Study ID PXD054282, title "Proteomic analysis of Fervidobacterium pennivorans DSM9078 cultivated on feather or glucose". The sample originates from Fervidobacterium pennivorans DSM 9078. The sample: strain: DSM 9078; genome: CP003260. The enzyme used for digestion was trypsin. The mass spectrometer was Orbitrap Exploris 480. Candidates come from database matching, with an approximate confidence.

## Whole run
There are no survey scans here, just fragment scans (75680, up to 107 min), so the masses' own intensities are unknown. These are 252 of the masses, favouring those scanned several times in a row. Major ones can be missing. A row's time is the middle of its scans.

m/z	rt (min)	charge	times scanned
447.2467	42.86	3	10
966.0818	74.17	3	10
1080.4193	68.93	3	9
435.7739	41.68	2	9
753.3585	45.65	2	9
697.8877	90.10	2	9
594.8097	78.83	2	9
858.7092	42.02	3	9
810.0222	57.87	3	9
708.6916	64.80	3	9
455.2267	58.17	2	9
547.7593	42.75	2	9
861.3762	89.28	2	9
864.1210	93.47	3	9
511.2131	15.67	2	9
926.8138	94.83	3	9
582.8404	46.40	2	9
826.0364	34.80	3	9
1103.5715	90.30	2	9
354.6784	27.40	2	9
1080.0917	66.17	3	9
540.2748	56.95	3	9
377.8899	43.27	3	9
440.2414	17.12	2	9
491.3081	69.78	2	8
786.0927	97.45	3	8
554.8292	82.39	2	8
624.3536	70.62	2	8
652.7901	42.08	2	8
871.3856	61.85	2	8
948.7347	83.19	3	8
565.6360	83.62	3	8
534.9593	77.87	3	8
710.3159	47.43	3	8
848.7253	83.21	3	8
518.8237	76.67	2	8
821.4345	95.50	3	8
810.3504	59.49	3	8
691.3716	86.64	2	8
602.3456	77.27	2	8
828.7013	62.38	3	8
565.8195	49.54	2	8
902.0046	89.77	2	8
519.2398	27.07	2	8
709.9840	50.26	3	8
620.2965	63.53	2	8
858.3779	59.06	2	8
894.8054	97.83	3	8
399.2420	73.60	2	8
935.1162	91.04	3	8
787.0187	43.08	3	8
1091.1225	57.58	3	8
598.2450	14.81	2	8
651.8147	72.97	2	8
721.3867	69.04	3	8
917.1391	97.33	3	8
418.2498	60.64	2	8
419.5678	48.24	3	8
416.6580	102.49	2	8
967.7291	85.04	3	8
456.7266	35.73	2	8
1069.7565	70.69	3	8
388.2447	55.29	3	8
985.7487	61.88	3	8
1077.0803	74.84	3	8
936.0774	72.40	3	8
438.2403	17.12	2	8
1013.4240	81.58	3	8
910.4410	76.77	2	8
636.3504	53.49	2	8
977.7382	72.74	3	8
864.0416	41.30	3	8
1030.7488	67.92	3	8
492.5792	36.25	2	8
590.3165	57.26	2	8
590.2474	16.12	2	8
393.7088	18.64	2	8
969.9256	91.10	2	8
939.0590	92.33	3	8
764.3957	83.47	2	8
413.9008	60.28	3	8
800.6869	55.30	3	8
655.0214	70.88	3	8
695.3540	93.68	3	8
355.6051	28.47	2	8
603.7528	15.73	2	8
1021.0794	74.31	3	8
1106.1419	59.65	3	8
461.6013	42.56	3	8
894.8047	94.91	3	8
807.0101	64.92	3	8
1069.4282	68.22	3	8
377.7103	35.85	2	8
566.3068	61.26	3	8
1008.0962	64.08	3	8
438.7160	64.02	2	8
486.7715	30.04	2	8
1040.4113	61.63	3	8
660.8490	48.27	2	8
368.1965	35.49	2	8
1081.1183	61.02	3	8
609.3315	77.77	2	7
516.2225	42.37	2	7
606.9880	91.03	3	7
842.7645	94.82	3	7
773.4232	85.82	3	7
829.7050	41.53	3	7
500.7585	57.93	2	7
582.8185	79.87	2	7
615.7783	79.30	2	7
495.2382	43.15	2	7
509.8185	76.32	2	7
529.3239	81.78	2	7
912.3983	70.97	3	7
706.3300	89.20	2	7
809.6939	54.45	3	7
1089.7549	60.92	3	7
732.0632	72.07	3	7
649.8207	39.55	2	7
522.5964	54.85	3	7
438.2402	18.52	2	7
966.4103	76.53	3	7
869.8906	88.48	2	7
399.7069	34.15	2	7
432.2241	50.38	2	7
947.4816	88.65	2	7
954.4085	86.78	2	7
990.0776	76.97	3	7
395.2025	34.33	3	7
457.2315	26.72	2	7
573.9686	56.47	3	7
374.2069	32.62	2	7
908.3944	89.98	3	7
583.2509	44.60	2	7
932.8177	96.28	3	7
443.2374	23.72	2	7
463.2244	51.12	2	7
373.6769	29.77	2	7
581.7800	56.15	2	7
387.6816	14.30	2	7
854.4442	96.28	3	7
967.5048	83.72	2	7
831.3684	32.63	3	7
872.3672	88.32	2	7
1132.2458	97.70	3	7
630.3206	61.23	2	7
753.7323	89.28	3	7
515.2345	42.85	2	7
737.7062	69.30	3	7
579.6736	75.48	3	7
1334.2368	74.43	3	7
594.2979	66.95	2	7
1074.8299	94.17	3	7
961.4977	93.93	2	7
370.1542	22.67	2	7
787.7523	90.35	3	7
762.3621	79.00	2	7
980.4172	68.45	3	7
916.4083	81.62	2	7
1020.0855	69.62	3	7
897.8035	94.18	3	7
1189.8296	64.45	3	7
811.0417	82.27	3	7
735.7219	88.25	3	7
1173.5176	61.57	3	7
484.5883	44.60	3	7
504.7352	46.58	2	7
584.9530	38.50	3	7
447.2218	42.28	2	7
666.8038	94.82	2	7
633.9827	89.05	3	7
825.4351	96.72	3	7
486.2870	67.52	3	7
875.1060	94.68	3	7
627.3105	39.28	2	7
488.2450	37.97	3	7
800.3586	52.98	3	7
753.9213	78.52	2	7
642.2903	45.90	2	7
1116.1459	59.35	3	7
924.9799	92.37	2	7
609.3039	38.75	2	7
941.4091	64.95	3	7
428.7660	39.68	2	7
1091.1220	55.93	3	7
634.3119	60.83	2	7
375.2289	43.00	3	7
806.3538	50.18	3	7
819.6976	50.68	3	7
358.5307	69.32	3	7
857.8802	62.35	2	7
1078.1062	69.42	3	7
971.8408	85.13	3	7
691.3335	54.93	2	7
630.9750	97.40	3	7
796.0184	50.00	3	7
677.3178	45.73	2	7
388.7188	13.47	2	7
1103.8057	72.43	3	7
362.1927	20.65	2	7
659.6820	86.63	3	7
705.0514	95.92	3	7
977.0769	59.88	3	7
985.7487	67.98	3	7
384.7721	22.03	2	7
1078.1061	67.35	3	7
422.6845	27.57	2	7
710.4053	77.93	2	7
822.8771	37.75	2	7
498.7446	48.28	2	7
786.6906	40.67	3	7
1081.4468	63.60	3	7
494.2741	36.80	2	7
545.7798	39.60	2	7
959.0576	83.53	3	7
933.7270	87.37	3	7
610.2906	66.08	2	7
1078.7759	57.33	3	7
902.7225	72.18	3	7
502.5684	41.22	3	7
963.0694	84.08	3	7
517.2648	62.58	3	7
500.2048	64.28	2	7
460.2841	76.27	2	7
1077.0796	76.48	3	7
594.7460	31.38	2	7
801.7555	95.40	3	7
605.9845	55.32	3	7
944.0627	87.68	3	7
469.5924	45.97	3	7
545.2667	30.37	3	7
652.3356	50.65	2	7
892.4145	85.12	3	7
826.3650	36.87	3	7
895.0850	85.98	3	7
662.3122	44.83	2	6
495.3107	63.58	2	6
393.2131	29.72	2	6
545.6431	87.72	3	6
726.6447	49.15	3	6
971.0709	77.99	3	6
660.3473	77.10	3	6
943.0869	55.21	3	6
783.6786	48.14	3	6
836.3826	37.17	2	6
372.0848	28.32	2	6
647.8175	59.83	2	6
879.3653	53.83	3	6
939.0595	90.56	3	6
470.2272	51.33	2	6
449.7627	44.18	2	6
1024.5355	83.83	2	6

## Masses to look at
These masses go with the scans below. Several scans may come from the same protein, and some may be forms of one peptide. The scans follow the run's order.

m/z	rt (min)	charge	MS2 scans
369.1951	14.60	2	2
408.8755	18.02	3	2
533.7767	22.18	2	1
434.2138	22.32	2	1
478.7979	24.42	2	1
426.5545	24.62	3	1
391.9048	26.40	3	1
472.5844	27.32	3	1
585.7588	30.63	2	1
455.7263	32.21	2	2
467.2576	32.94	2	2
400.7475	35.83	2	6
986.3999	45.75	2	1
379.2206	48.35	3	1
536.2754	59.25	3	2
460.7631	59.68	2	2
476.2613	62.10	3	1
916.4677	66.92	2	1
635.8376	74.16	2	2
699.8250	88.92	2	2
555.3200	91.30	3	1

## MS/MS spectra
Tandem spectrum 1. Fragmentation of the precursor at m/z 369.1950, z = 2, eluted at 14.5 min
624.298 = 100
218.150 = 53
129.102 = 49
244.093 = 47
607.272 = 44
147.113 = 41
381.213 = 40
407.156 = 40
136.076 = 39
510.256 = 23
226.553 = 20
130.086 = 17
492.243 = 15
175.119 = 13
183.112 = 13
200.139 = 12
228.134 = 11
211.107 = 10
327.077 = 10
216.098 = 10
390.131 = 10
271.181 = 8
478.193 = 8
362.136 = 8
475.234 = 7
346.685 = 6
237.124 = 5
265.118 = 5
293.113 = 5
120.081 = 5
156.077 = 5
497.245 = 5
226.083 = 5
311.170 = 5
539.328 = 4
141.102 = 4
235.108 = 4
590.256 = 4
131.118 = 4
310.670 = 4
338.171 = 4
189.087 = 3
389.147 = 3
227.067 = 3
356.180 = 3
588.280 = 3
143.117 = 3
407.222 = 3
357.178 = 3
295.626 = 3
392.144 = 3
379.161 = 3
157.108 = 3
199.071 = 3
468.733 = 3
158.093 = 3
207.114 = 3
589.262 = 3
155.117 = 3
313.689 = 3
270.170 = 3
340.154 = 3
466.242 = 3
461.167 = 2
Assignments: none made
Match: unknown

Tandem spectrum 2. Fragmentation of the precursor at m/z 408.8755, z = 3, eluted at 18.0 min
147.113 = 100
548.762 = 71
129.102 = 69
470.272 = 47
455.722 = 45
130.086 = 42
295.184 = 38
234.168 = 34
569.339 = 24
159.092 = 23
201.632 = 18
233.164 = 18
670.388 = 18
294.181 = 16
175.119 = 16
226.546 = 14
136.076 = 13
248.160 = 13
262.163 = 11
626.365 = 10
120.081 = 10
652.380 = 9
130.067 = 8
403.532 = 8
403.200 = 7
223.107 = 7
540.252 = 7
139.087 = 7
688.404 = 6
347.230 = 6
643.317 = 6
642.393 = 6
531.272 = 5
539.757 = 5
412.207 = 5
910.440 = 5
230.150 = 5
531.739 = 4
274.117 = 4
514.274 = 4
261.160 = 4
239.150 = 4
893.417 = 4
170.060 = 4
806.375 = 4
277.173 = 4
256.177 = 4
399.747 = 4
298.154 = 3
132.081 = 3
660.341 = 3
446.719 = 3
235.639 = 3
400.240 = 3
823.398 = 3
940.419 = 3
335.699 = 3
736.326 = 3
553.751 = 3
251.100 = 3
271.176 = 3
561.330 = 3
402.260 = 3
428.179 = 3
Assignments: y1 +R at 175.119; y3 +AR at 402.260; y3^2 at 201.632; y5 +EE at 660.341; y6 +Y at 823.398; y6^2 at 412.207; y7 +S at 910.440; y7^2 at 455.722; y8^2 +W at 548.762; y4-17 at 514.274; y5-17 at 643.317; y6-17 at 806.375; y7-17 at 893.417; y7-18^2 at 446.719; y8-18^2 at 539.757; y8-17^2 at 540.252; b2-17 at 298.154; precursor-17^3 at 403.200; Imm-Y at 136.076; Imm-W at 159.092; precursor-17^3 M+1 at 403.532
Match: KWSYEEARR
ID confidence: 99%
From: Oligoendopeptidase, pepF/M3 family (Ferpe_1906, H9UEL2)

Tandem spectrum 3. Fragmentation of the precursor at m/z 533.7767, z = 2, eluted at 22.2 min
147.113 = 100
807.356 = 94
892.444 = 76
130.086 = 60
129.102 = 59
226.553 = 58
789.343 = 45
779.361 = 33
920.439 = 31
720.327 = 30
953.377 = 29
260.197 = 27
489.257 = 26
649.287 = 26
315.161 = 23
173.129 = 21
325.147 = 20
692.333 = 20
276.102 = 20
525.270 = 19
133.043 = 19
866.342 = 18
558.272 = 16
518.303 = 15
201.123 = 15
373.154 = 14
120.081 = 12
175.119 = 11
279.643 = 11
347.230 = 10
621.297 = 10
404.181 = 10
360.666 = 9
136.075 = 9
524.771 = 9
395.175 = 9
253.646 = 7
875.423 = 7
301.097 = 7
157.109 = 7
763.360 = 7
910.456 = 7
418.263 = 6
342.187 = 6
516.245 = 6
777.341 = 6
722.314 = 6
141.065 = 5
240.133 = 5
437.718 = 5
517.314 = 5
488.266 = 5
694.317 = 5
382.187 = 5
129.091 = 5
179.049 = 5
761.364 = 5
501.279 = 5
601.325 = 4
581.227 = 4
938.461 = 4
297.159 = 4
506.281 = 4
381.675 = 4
Assignments: y1 +K at 147.113; y2 +I at 260.197; y3 +S at 347.230; y4 +A at 418.263; b4 at 342.187; b5 +F at 489.257; b6 +C(cam) at 649.287; b6^2 at 325.147; b7 +A at 720.327; b7^2 at 360.666; b8 +S at 807.356; b8^2 at 404.181; b9 +I at 920.439; y1-18 at 129.102; y1-17 at 130.086; b8-18 at 789.343; b8-18^2 at 395.175; a7 at 692.333; a8 at 779.361; a9 at 892.444; precursor-18^2 at 524.771; internal SI-28 at 173.129; internal SI at 201.123; Imm-F at 120.081; Imm-C(cam) at 133.043
Match: RGGAFC(cam)ASIK
ID confidence: 99%
From: Oligoendopeptidase, pepF/M3 family (Ferpe_1906, H9UEL2)

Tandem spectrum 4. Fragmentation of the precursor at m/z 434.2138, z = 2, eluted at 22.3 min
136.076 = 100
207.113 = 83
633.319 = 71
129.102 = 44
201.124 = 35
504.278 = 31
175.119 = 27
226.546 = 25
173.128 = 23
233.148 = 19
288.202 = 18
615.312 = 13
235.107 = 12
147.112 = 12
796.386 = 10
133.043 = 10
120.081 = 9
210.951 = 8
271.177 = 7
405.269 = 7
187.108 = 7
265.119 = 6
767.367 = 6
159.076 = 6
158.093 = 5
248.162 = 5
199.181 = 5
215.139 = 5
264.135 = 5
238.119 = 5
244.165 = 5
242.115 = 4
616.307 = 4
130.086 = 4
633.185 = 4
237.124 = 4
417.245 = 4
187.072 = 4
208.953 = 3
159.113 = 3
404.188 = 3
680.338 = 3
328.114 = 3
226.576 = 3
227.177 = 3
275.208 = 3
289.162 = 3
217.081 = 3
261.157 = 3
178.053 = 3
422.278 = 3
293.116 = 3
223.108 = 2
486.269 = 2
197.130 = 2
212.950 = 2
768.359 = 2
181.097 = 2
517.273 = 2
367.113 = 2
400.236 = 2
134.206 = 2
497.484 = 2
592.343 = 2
Assignments: y1 +R at 175.119; y2 +L at 288.202; y3 +E at 417.245; y4 +S at 504.278; y5 +E at 633.319; y6 +Y at 796.386; b2 +AY at 235.107; y1-17 at 158.093; y2-17 at 271.177; y4-18 at 486.269; y5-18 at 615.312; a2 at 207.113; internal ES at 217.081; internal YE-28 at 265.119; internal YE at 293.116; Imm-Y at 136.076
Match: AYESELR
ID confidence: 99%
From: Oligoendopeptidase, pepF/M3 family (Ferpe_1906, H9UEL2)

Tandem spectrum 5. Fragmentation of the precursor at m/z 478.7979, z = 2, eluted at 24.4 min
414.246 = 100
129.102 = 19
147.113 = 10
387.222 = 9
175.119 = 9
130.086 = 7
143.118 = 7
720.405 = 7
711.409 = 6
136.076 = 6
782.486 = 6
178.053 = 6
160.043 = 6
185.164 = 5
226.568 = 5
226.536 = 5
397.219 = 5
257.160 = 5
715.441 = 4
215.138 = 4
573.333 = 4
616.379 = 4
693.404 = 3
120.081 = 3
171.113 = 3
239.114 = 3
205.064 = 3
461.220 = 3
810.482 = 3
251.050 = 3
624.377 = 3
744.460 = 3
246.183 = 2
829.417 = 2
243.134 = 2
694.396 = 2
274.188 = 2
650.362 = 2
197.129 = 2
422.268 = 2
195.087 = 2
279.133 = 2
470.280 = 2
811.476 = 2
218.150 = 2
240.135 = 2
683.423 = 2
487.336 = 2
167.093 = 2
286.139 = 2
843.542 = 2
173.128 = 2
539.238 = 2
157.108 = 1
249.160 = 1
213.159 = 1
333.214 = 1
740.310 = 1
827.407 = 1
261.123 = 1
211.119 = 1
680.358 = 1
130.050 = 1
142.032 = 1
Assignments: y1 +K at 147.113; y2 +V at 246.183; y3 +S at 333.214; b4 at 414.246; b6 +PL at 624.377; b7 +S at 711.409; b8 +V at 810.482; y1-18 at 129.102; y1-17 at 130.086; y4-17^2 at 215.138; y8-18 at 782.486; b4-17 at 397.219; b7-18 at 693.404; b7-17 at 694.396; a7 at 683.423; precursor-17^2 at 470.280
Match: RISGPLSVK
ID confidence: 95%
From: Oligoendopeptidase, pepF/M3 family (Ferpe_1906, H9UEL2)

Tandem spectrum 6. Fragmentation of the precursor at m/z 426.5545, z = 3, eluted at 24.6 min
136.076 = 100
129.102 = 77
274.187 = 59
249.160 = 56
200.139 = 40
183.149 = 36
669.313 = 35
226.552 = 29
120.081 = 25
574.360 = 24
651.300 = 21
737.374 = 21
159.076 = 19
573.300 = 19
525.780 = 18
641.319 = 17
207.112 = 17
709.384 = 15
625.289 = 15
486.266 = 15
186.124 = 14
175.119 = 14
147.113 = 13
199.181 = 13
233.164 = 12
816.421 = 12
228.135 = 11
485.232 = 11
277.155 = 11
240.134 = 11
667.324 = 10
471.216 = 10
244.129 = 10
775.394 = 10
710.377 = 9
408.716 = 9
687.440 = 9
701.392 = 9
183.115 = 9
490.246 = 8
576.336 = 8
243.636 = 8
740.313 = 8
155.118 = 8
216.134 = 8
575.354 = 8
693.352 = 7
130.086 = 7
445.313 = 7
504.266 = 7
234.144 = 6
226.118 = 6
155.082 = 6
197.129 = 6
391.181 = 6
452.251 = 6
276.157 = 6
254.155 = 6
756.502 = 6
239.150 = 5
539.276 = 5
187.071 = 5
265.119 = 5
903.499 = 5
Assignments: y1 +R at 175.119; y2 +V at 274.187; y4 +PD at 486.266; y4^2 at 243.636; y5 +S at 573.300; y6 +K at 701.392; y7 +D at 816.421; y7^2 at 408.716; y8^2 +Y at 490.246; b2 +NL at 228.135; a2 at 200.139; Imm-Y at 136.076
Match: NLAYDKSPDVR
ID confidence: 99%
From: Oligoendopeptidase, pepF/M3 family (Ferpe_1906, H9UEL2)

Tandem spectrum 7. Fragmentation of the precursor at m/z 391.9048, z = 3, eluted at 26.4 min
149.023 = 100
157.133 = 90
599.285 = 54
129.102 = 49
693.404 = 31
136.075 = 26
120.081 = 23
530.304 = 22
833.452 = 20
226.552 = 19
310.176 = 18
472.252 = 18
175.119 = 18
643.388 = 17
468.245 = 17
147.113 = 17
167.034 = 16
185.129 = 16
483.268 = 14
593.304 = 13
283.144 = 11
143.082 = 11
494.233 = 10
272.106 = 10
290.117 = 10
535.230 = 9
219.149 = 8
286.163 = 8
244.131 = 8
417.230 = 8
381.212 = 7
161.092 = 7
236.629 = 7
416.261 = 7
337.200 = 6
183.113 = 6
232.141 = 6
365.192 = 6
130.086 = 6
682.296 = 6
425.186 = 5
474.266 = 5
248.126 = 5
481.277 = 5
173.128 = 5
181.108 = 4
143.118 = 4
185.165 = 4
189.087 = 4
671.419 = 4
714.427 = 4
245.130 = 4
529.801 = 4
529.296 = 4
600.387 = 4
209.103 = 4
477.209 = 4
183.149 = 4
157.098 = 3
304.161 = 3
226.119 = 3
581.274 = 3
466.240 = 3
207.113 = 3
Assignments: none made
Match: not identified

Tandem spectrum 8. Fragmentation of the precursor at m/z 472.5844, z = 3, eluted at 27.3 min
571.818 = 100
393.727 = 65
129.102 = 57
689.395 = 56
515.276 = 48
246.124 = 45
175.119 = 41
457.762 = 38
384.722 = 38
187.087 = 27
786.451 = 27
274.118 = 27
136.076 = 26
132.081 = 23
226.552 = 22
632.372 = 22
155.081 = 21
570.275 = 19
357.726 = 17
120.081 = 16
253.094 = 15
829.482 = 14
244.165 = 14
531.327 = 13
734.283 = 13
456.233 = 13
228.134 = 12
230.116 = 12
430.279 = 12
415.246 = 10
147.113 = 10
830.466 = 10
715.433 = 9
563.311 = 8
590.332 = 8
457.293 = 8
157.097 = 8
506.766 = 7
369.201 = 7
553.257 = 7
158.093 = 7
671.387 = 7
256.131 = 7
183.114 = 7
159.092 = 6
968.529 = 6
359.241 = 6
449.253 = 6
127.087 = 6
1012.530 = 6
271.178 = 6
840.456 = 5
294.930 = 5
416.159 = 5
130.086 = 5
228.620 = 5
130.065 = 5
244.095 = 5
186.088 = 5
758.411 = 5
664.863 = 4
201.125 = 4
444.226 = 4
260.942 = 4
Assignments: y1 +R at 175.119; y4 +PGK at 457.293; y6^2 +TR at 357.726; y8^2 +AE at 457.762; y9^2 +D at 515.276; y10^2 +I at 571.818; y11^2 +W at 664.863; b2 +SW at 274.118; y1-17 at 158.093; y8-17^2 at 449.253; y9-17^2 at 506.766; a2 at 246.124; Imm-W at 159.092
Match: SWIDAETRPGKR
ID confidence: 98%
From: Oligoendopeptidase, pepF/M3 family (Ferpe_1906, H9UEL2)

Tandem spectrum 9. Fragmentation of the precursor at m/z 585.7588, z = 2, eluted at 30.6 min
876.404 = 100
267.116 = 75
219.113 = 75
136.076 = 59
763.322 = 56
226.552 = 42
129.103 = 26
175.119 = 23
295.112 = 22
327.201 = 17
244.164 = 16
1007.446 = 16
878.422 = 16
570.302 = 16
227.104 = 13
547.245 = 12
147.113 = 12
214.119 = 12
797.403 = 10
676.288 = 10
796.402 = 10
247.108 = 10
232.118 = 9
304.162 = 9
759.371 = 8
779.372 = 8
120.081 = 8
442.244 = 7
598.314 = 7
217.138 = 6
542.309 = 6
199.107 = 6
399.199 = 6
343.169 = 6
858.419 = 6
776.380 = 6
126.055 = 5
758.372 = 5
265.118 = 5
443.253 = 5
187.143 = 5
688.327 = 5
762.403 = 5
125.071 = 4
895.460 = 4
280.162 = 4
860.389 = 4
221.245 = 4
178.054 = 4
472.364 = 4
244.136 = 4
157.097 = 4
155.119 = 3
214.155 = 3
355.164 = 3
Assignments: y1 +R at 175.119; y2 +E at 304.162; y4 +NE at 547.245; y5 +E at 676.288; y6 +S at 763.322; y7 +L at 876.404; y8 +M at 1007.446; b2 +YM at 295.112; y4-18^2 at 265.118; a2 at 267.116; Imm-Y at 136.076
Match: YMLSENEER
ID confidence: 99%
From: Oligoendopeptidase, pepF/M3 family (Ferpe_1906, H9UEL2)

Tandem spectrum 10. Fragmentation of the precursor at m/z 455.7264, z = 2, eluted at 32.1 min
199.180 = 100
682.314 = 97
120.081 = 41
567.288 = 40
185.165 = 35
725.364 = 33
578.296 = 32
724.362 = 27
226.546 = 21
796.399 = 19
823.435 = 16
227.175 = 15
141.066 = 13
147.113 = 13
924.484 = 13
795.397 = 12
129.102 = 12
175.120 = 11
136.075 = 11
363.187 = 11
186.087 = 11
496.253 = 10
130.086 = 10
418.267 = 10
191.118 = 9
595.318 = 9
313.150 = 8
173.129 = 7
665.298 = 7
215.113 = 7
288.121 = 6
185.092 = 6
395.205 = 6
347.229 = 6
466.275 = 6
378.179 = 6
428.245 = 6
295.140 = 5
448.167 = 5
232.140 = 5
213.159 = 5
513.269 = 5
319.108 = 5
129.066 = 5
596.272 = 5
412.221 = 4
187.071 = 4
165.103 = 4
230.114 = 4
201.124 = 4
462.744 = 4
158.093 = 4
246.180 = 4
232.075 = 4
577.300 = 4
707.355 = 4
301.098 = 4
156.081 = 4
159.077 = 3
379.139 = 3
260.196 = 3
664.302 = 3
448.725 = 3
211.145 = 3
Relative to scan 3, this peptide measures about 156.10 Da lighter. The peaks in common include scan 3's y1, y2, y3 and y4. Shifted by that mass: scan 3's b4 to 186.087 (b3 here).
Assignments: y1 +K at 147.113; y2 +I at 260.196; y3 +S at 347.229; y4 +A at 418.267; y5 +C(cam) at 578.296; y6 +F at 725.364; y6^2 at 363.187; y7 +A at 796.399; b3 +GGA at 186.087; y1-18 at 129.102; y1-17 at 130.086; y4-17^2 at 201.124; y6-18 at 707.355; a3 at 158.093; internal C(cam)AS-18 at 301.098; internal C(cam)AS at 319.108; Imm-F at 120.081
Match: GGAFC(cam)ASIK
ID confidence: 99%
From: Oligoendopeptidase, pepF/M3 family (Ferpe_1906, H9UEL2)
Likely interfering peptide: LIDATYGR/2 at m/z 454.75, with y1 at 175.120; b2 at 227.175; y2 at 232.140; y3 at 395.205; y4 at 496.253; y5 at 567.288; y6 at 682.314; y7 at 795.397

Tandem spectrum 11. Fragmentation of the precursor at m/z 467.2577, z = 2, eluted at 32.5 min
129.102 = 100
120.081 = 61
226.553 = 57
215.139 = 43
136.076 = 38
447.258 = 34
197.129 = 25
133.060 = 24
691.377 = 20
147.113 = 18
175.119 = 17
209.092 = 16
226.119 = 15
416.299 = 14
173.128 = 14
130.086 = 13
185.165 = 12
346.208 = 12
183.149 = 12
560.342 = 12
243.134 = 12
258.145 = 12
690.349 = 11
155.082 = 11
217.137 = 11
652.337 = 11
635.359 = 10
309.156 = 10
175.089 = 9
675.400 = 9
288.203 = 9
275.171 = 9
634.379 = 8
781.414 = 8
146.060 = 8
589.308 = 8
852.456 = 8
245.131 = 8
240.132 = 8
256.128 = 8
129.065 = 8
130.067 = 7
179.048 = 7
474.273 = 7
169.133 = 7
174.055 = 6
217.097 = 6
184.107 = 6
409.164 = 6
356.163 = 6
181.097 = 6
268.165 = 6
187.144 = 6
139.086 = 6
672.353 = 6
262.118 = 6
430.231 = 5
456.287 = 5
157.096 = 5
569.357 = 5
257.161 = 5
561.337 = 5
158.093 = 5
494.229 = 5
Assignments: y1 +K at 147.113; y2 +Q at 275.171; y3 +A at 346.208; y4 +T at 447.258; y5 +I at 560.342; y6 +M at 691.377; b2 +EI at 243.134; y1-18 at 129.102; y1-17 at 130.086; y2-18 at 257.161; y2-17 at 258.145; y4-17 at 430.231; b3-18 at 356.163; a2 at 215.139
Match: EIMITAQK
ID confidence: 99%
From: Oligoendopeptidase, pepF/M3 family (Ferpe_1906, H9UEL2)

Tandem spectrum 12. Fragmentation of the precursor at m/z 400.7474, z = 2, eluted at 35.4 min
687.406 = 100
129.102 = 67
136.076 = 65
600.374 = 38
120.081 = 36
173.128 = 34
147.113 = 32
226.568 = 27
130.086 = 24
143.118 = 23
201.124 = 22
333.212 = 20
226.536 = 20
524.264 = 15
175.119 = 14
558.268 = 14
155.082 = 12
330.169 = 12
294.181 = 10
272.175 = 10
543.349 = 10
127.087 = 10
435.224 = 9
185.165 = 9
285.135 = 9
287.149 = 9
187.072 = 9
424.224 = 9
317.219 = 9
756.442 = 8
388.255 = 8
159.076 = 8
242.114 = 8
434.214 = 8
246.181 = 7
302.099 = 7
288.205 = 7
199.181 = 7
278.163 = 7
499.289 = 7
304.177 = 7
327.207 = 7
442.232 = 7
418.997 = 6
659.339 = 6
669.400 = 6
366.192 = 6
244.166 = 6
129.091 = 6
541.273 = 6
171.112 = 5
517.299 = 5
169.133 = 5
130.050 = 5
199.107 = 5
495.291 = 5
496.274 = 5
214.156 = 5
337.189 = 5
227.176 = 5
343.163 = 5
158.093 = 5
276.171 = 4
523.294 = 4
Against scan 5, this peptide measures about 156.10 Da lighter. The peaks in common include that scan's y1, y2 and y3.
Assignments: y1 +K at 147.113; y2 +V at 246.181; y3 +S at 333.212; y5 +PL at 543.349; y5^2 at 272.175; y6 +G at 600.374; y7 +S at 687.406; b2 +IS at 201.124; y1-18 at 129.102; y1-17 at 130.086; y7-18 at 669.400; b4-18 at 337.189; a2 at 173.128; internal SGP at 242.114
Match: ISGPLSVK
ID confidence: 99%
From: Oligoendopeptidase, pepF/M3 family (Ferpe_1906, H9UEL2)

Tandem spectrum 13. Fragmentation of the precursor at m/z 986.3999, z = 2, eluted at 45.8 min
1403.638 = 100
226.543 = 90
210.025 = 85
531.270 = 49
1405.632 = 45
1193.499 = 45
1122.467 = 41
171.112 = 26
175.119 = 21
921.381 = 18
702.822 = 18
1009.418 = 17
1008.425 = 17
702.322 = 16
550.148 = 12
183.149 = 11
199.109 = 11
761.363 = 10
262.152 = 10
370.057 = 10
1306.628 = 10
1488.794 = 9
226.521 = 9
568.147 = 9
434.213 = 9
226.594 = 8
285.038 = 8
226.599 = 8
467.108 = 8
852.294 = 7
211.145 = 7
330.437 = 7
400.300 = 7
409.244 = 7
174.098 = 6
Assignments: none made
Match: unidentified

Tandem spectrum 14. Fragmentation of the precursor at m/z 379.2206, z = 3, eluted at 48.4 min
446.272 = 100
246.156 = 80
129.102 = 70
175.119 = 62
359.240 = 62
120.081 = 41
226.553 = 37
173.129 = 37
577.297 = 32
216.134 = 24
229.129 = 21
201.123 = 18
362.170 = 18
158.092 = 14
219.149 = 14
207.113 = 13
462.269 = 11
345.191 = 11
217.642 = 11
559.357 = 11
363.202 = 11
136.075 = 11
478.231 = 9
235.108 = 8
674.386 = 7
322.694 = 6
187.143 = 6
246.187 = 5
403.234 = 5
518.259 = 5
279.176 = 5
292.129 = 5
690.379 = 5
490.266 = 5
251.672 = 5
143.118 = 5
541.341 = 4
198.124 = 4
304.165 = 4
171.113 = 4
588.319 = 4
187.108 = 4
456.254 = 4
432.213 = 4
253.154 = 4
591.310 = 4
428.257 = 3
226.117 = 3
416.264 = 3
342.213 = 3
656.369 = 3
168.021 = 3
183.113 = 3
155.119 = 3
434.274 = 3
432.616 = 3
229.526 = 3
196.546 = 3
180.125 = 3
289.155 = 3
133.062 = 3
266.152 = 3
Assignments: y1 +R at 175.119; y2 +A at 246.156; y3 +I at 359.240; y3^2 at 180.125; y4 +S at 446.272; y5 +L at 559.357; y6 +D at 674.386; b2 +SK at 216.134; b3 +F at 363.202; b4 +V at 462.269; b5 +D at 577.297; b5^2 at 289.155; b6 +L at 690.379; y1-17 at 158.092; y2-17 at 229.129; y3-17 at 342.213; y4-18 at 428.257; y5-18 at 541.341; y6-18 at 656.369; b2-18 at 198.124; b3-18 at 345.191; a4 at 434.274; internal LS-28 at 173.129; internal LS-18 at 183.113; internal LS at 201.123; internal FVD at 362.170; internal KFVD at 490.266; Imm-F at 120.081
Match: SKFVDLSIAR
ID confidence: 99%
From: Oligoendopeptidase, pepF/M3 family (Ferpe_1906, H9UEL2)

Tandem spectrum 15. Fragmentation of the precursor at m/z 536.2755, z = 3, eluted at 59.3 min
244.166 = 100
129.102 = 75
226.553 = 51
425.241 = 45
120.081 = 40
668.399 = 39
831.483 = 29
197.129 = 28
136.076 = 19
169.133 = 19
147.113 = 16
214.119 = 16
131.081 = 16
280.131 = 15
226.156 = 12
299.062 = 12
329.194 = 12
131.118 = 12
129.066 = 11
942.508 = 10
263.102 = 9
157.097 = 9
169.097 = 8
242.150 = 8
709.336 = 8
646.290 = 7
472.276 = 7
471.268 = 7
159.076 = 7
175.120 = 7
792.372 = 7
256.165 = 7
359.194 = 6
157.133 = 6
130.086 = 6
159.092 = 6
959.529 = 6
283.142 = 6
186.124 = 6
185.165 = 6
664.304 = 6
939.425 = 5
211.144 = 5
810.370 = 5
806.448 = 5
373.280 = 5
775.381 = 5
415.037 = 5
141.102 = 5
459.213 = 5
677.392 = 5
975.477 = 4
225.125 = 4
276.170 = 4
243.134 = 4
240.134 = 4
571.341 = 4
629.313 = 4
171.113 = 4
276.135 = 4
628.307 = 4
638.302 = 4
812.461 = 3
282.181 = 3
Assignments: none made
Match: unidentified

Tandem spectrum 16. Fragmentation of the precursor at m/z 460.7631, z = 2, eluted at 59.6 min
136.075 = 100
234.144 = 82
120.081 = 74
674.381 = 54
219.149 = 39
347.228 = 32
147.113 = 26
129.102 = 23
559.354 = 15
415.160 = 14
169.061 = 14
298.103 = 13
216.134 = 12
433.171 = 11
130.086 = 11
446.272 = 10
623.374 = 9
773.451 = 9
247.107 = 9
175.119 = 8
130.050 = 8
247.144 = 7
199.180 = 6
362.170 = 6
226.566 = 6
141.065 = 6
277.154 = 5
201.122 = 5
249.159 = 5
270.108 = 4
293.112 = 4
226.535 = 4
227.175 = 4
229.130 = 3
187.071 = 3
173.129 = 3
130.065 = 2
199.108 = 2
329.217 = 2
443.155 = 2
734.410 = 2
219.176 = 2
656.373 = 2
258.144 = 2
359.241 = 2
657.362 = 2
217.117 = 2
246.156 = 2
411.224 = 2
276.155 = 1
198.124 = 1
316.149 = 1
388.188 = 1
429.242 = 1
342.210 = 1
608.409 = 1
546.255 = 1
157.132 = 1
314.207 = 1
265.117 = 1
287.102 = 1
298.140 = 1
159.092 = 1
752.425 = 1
Compared with scan 14, the neutral mass is about 215.13 Da lighter. Shared peaks include that scan's y1, y2, y3, y4, y5 and y6. Shifted by that mass: scan 14's b4 to 247.144 (b2 here), b5 to 362.170 (b3 here).
Assignments: y1 +R at 175.119; y2 +A at 246.156; y3 +I at 359.241; y4 +S at 446.272; y5 +L at 559.354; y6 +D at 674.381; y7 +V at 773.451; b2 +FV at 247.144; b3 +D at 362.170; y3-17 at 342.210; y4-17 at 429.242; y6-18 at 656.373; b2-18 at 229.130; b6-18 at 657.362; a2 at 219.149; internal DLS-18 at 298.140; internal LSI at 314.207; internal DLS at 316.149; Imm-F at 120.081
Match: FVDLSIAR
ID confidence: 99%
From: Oligoendopeptidase, pepF/M3 family (Ferpe_1906, H9UEL2)

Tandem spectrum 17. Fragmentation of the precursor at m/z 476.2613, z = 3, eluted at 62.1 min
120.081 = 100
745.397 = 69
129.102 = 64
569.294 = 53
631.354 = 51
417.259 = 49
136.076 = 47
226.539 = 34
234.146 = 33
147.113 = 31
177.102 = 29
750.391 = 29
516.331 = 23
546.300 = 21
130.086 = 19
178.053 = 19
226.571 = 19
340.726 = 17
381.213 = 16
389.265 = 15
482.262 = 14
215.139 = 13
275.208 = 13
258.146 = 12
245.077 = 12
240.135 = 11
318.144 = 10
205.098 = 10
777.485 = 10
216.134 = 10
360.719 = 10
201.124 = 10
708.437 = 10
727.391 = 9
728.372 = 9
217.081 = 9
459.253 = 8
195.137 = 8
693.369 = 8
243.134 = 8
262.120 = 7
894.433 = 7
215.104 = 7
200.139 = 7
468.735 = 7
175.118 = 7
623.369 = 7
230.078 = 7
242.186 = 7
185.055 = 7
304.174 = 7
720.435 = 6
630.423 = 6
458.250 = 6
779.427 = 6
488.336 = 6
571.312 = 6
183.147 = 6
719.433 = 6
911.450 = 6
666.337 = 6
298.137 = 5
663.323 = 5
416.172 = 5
Assignments: y1 +K at 147.113; y2 +S at 234.146; y3 +F at 381.213; y4 +T at 482.262; y5 +S at 569.294; y8 +DNL at 911.450; b2 +RF at 304.174; b3 +I at 417.259; b4 +V at 516.331; b5 +D at 631.354; b6 +N at 745.397; y1-18 at 129.102; y1-17 at 130.086; y2-18 at 216.134; y8-17 at 894.433; b6-18 at 727.391; b6-17 at 728.372; a3 at 389.265; a4 at 488.336; internal LS at 201.124; internal VD at 215.104; internal DN at 230.078; Imm-F at 120.081
Match: RFIVDNLSTFSK
ID confidence: 99%
From: Oligoendopeptidase, pepF/M3 family (Ferpe_1906, H9UEL2)

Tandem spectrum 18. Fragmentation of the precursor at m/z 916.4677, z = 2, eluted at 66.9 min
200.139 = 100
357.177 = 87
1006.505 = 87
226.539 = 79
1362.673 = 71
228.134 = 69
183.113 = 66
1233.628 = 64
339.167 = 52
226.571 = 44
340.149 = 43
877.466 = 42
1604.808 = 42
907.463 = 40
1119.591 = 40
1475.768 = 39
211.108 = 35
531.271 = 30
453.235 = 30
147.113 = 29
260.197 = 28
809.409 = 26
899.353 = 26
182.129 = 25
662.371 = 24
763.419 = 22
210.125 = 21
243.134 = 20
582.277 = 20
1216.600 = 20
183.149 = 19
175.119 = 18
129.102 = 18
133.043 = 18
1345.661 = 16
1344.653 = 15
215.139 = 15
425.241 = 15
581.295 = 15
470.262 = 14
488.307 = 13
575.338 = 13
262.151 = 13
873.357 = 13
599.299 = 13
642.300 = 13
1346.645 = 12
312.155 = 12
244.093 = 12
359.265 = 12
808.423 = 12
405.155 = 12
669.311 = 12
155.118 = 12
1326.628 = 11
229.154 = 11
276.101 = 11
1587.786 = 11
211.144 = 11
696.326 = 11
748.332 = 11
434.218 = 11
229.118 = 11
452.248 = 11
Assignments: y1 +K at 147.113; y2 +I at 260.197; y3 +V at 359.265; y4 +E at 488.307; y5 +S at 575.338; y6 +S at 662.371; y7 +T at 763.419; y8 +N at 877.466; y9 +E at 1006.505; y10 +L at 1119.591; y11 +N at 1233.628; y12 +E at 1362.673; y13 +I at 1475.768; y14 +E at 1604.808; b2 +QV at 228.134; b3 +E at 357.177; b4 +I at 470.262; b5 +E at 599.299; y1-18 at 129.102; y11-17 at 1216.600; y12-17 at 1345.661; y14-17 at 1587.786; b2-18 at 210.125; b2-17 at 211.108; b3-18 at 339.167; b3-17 at 340.149; b4-18 at 452.248; b4-17 at 453.235; b5-18 at 581.295; b5-17 at 582.277; b6-17 at 696.326; b7-18 at 808.423; b7-17 at 809.409; b12-18 at 1326.628; a2 at 200.139; precursor-18^2 at 907.463; internal EI-28 at 215.139; internal VE at 229.118; internal EI at 243.134; internal EN at 244.093
Match: QVEIENLENTSSEVIK
ID confidence: 99%
From: Oligoendopeptidase, pepF/M3 family (Ferpe_1906, H9UEL2)

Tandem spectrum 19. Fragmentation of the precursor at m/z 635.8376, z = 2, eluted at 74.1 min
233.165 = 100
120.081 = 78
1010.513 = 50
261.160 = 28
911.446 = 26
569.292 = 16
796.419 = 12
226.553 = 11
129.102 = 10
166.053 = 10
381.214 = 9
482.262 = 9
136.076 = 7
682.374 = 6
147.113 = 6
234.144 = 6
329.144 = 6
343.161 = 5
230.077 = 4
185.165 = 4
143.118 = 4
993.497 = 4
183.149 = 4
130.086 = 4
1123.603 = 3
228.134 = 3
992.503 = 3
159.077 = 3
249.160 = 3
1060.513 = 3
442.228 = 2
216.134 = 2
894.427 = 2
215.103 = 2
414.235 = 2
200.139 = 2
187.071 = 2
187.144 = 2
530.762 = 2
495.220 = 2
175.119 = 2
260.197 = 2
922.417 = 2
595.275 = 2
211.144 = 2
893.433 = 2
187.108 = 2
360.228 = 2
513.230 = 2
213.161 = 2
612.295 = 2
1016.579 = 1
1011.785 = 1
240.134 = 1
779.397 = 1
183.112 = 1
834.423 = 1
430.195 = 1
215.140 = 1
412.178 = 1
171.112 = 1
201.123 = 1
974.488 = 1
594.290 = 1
Compared with scan 17, the neutral mass is about 156.10 Da lighter. The peaks in common include scan 17's y1, y2, y3, y4, y5 and y8. Moved by the same mass: scan 17's b3 to 261.160 (b2 here), b4 to 360.228 (b3 here).
Assignments: y1 +K at 147.113; y2 +S at 234.144; y3 +F at 381.214; y4 +T at 482.262; y5 +S at 569.292; y6 +L at 682.374; y7 +N at 796.419; y8 +D at 911.446; y9 +V at 1010.513; y10 +I at 1123.603; b2 +FI at 261.160; b3 +V at 360.228; y1-18 at 129.102; y1-17 at 130.086; y2-18 at 216.134; y7-17 at 779.397; y8-18 at 893.433; y8-17 at 894.427; y9-18 at 992.503; a2 at 233.165; internal LS-18 at 183.112; internal IV-28 at 185.165; internal VD-28 at 187.108; internal NL-28 at 200.139; internal LS at 201.123; internal IV at 213.161; internal VD at 215.103; internal NL at 228.134; internal DN at 230.077; internal VDN at 329.144; internal DNL at 343.161; internal DNLS at 430.195; internal IVDN at 442.228; Imm-F at 120.081
Match: FIVDNLSTFSK
ID confidence: 99%
From: Oligoendopeptidase, pepF/M3 family (Ferpe_1906, H9UEL2)

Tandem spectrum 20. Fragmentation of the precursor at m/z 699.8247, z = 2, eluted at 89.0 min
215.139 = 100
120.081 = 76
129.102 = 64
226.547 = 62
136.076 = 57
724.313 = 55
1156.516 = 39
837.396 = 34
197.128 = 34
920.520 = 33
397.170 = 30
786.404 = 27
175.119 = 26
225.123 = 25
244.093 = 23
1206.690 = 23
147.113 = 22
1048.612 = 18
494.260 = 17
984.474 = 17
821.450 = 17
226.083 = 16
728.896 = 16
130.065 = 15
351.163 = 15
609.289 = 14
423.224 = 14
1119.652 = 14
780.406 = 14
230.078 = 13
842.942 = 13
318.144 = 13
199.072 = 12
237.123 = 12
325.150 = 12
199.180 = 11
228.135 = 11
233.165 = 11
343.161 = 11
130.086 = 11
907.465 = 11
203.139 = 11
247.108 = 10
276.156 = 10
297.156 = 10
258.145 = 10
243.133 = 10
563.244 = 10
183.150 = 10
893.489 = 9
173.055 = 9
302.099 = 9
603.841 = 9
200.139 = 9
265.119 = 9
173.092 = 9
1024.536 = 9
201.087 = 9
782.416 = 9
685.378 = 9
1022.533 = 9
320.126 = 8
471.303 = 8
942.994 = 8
Assignments: y1 +K at 147.113; y2 +E at 276.156; y3 +F at 423.224; y4 +A at 494.260; y5 +D at 609.289; y6 +D at 724.313; y7 +I at 837.396; y8 +F at 984.474; y10 +GD at 1156.516; b2 +EL at 243.133; y1-18 at 129.102; y1-17 at 130.086; y2-18 at 258.145; b2-18 at 225.123; b4-18 at 397.170; a2 at 215.139; internal DDA at 302.099; internal GDF at 320.126; Imm-F at 120.081
Match: ELGDFIDDAFEK
ID confidence: 99%
From: Oligoendopeptidase, pepF/M3 family (Ferpe_1906, H9UEL2)

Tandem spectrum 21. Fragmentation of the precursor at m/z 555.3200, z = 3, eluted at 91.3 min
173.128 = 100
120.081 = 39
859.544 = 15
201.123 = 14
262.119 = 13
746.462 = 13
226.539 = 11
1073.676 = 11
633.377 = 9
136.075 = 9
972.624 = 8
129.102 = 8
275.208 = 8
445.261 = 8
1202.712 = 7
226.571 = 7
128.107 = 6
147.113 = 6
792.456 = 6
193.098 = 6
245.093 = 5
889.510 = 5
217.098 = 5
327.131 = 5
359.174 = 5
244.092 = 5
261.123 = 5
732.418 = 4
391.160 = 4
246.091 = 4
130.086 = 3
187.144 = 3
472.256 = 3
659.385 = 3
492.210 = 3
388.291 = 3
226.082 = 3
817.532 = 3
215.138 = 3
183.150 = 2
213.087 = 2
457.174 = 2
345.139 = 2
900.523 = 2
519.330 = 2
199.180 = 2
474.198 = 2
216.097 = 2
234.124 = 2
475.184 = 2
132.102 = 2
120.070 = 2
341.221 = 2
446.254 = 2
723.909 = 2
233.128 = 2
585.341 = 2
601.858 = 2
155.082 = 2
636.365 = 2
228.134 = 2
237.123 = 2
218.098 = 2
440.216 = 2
Assignments: y1 +K at 147.113; y2 +K at 275.208; y3 +I at 388.291; y4 +M at 519.330; y5 +N at 633.377; y6 +L at 746.462; y7 +L at 859.544; y8 +L at 972.624; y9 +T at 1073.676; y10 +E at 1202.712; y10^2 at 601.858; y12^2 +FN at 732.418; b2 +SI at 201.123; y1-18 at 129.102; y1-17 at 130.086; y12-17^2 at 723.909; a2 at 173.128; internal TL-28 at 187.144; internal TL at 215.138; internal NE-28 at 216.097; internal NM-28 at 218.098; internal NE-18 at 226.082; internal LN at 228.134; internal FN-28 at 234.124; internal NE at 244.092; internal NM at 246.091; internal FN at 262.119; internal NET-18 at 327.131; internal NET at 345.139; internal LNM at 359.174; internal FNE at 391.160; internal LLNM at 472.256; internal FNET at 492.210; Imm-F at 120.081
Match: SIFNETLLLNMIKK
ID confidence: 99%
From: Oligoendopeptidase, pepF/M3 family (Ferpe_1906, H9UEL2)

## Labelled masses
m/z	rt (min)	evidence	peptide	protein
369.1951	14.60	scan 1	unknown	-
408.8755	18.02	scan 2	KWSYEEARR	Oligoendopeptidase, pepF/M3 family (H9UEL2)
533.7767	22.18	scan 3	RGGAFC(cam)ASIK	Oligoendopeptidase, pepF/M3 family (H9UEL2)
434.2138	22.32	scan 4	AYESELR	Oligoendopeptidase, pepF/M3 family (H9UEL2)
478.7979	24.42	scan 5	RISGPLSVK	Oligoendopeptidase, pepF/M3 family (H9UEL2)
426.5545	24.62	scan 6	NLAYDKSPDVR	Oligoendopeptidase, pepF/M3 family (H9UEL2)
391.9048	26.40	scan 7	unknown	-
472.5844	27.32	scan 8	SWIDAETRPGKR	Oligoendopeptidase, pepF/M3 family (H9UEL2)
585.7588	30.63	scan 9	YMLSENEER	Oligoendopeptidase, pepF/M3 family (H9UEL2)
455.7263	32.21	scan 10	GGAFC(cam)ASIK	Oligoendopeptidase, pepF/M3 family (H9UEL2)
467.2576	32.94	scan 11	EIMITAQK	Oligoendopeptidase, pepF/M3 family (H9UEL2)
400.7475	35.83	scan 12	ISGPLSVK	Oligoendopeptidase, pepF/M3 family (H9UEL2)
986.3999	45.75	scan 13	unknown	-
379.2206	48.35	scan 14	SKFVDLSIAR	Oligoendopeptidase, pepF/M3 family (H9UEL2)
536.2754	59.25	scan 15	unknown	-
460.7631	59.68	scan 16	FVDLSIAR	Oligoendopeptidase, pepF/M3 family (H9UEL2)
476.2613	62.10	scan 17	RFIVDNLSTFSK	Oligoendopeptidase, pepF/M3 family (H9UEL2)
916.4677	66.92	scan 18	QVEIENLENTSSEVIK	Oligoendopeptidase, pepF/M3 family (H9UEL2)
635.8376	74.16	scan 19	FIVDNLSTFSK	Oligoendopeptidase, pepF/M3 family (H9UEL2)
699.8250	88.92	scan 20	ELGDFIDDAFEK	Oligoendopeptidase, pepF/M3 family (H9UEL2)
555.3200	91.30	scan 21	SIFNETLLLNMIKK	Oligoendopeptidase, pepF/M3 family (H9UEL2)

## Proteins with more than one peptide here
- Scans 2, 3, 4, 5, 6, 8, 9, 10, 11, 12, 14, 16, 17, 18, 19, 20 and 21: 17 peptides of Oligoendopeptidase, pepF/M3 family (Ferpe_1906, H9UEL2). These scans cover residues 92-101, 110-125, 140-148, 192-202, 205-211, 304-356, 409-422, 462-470 and 474-481 of its 585 residues.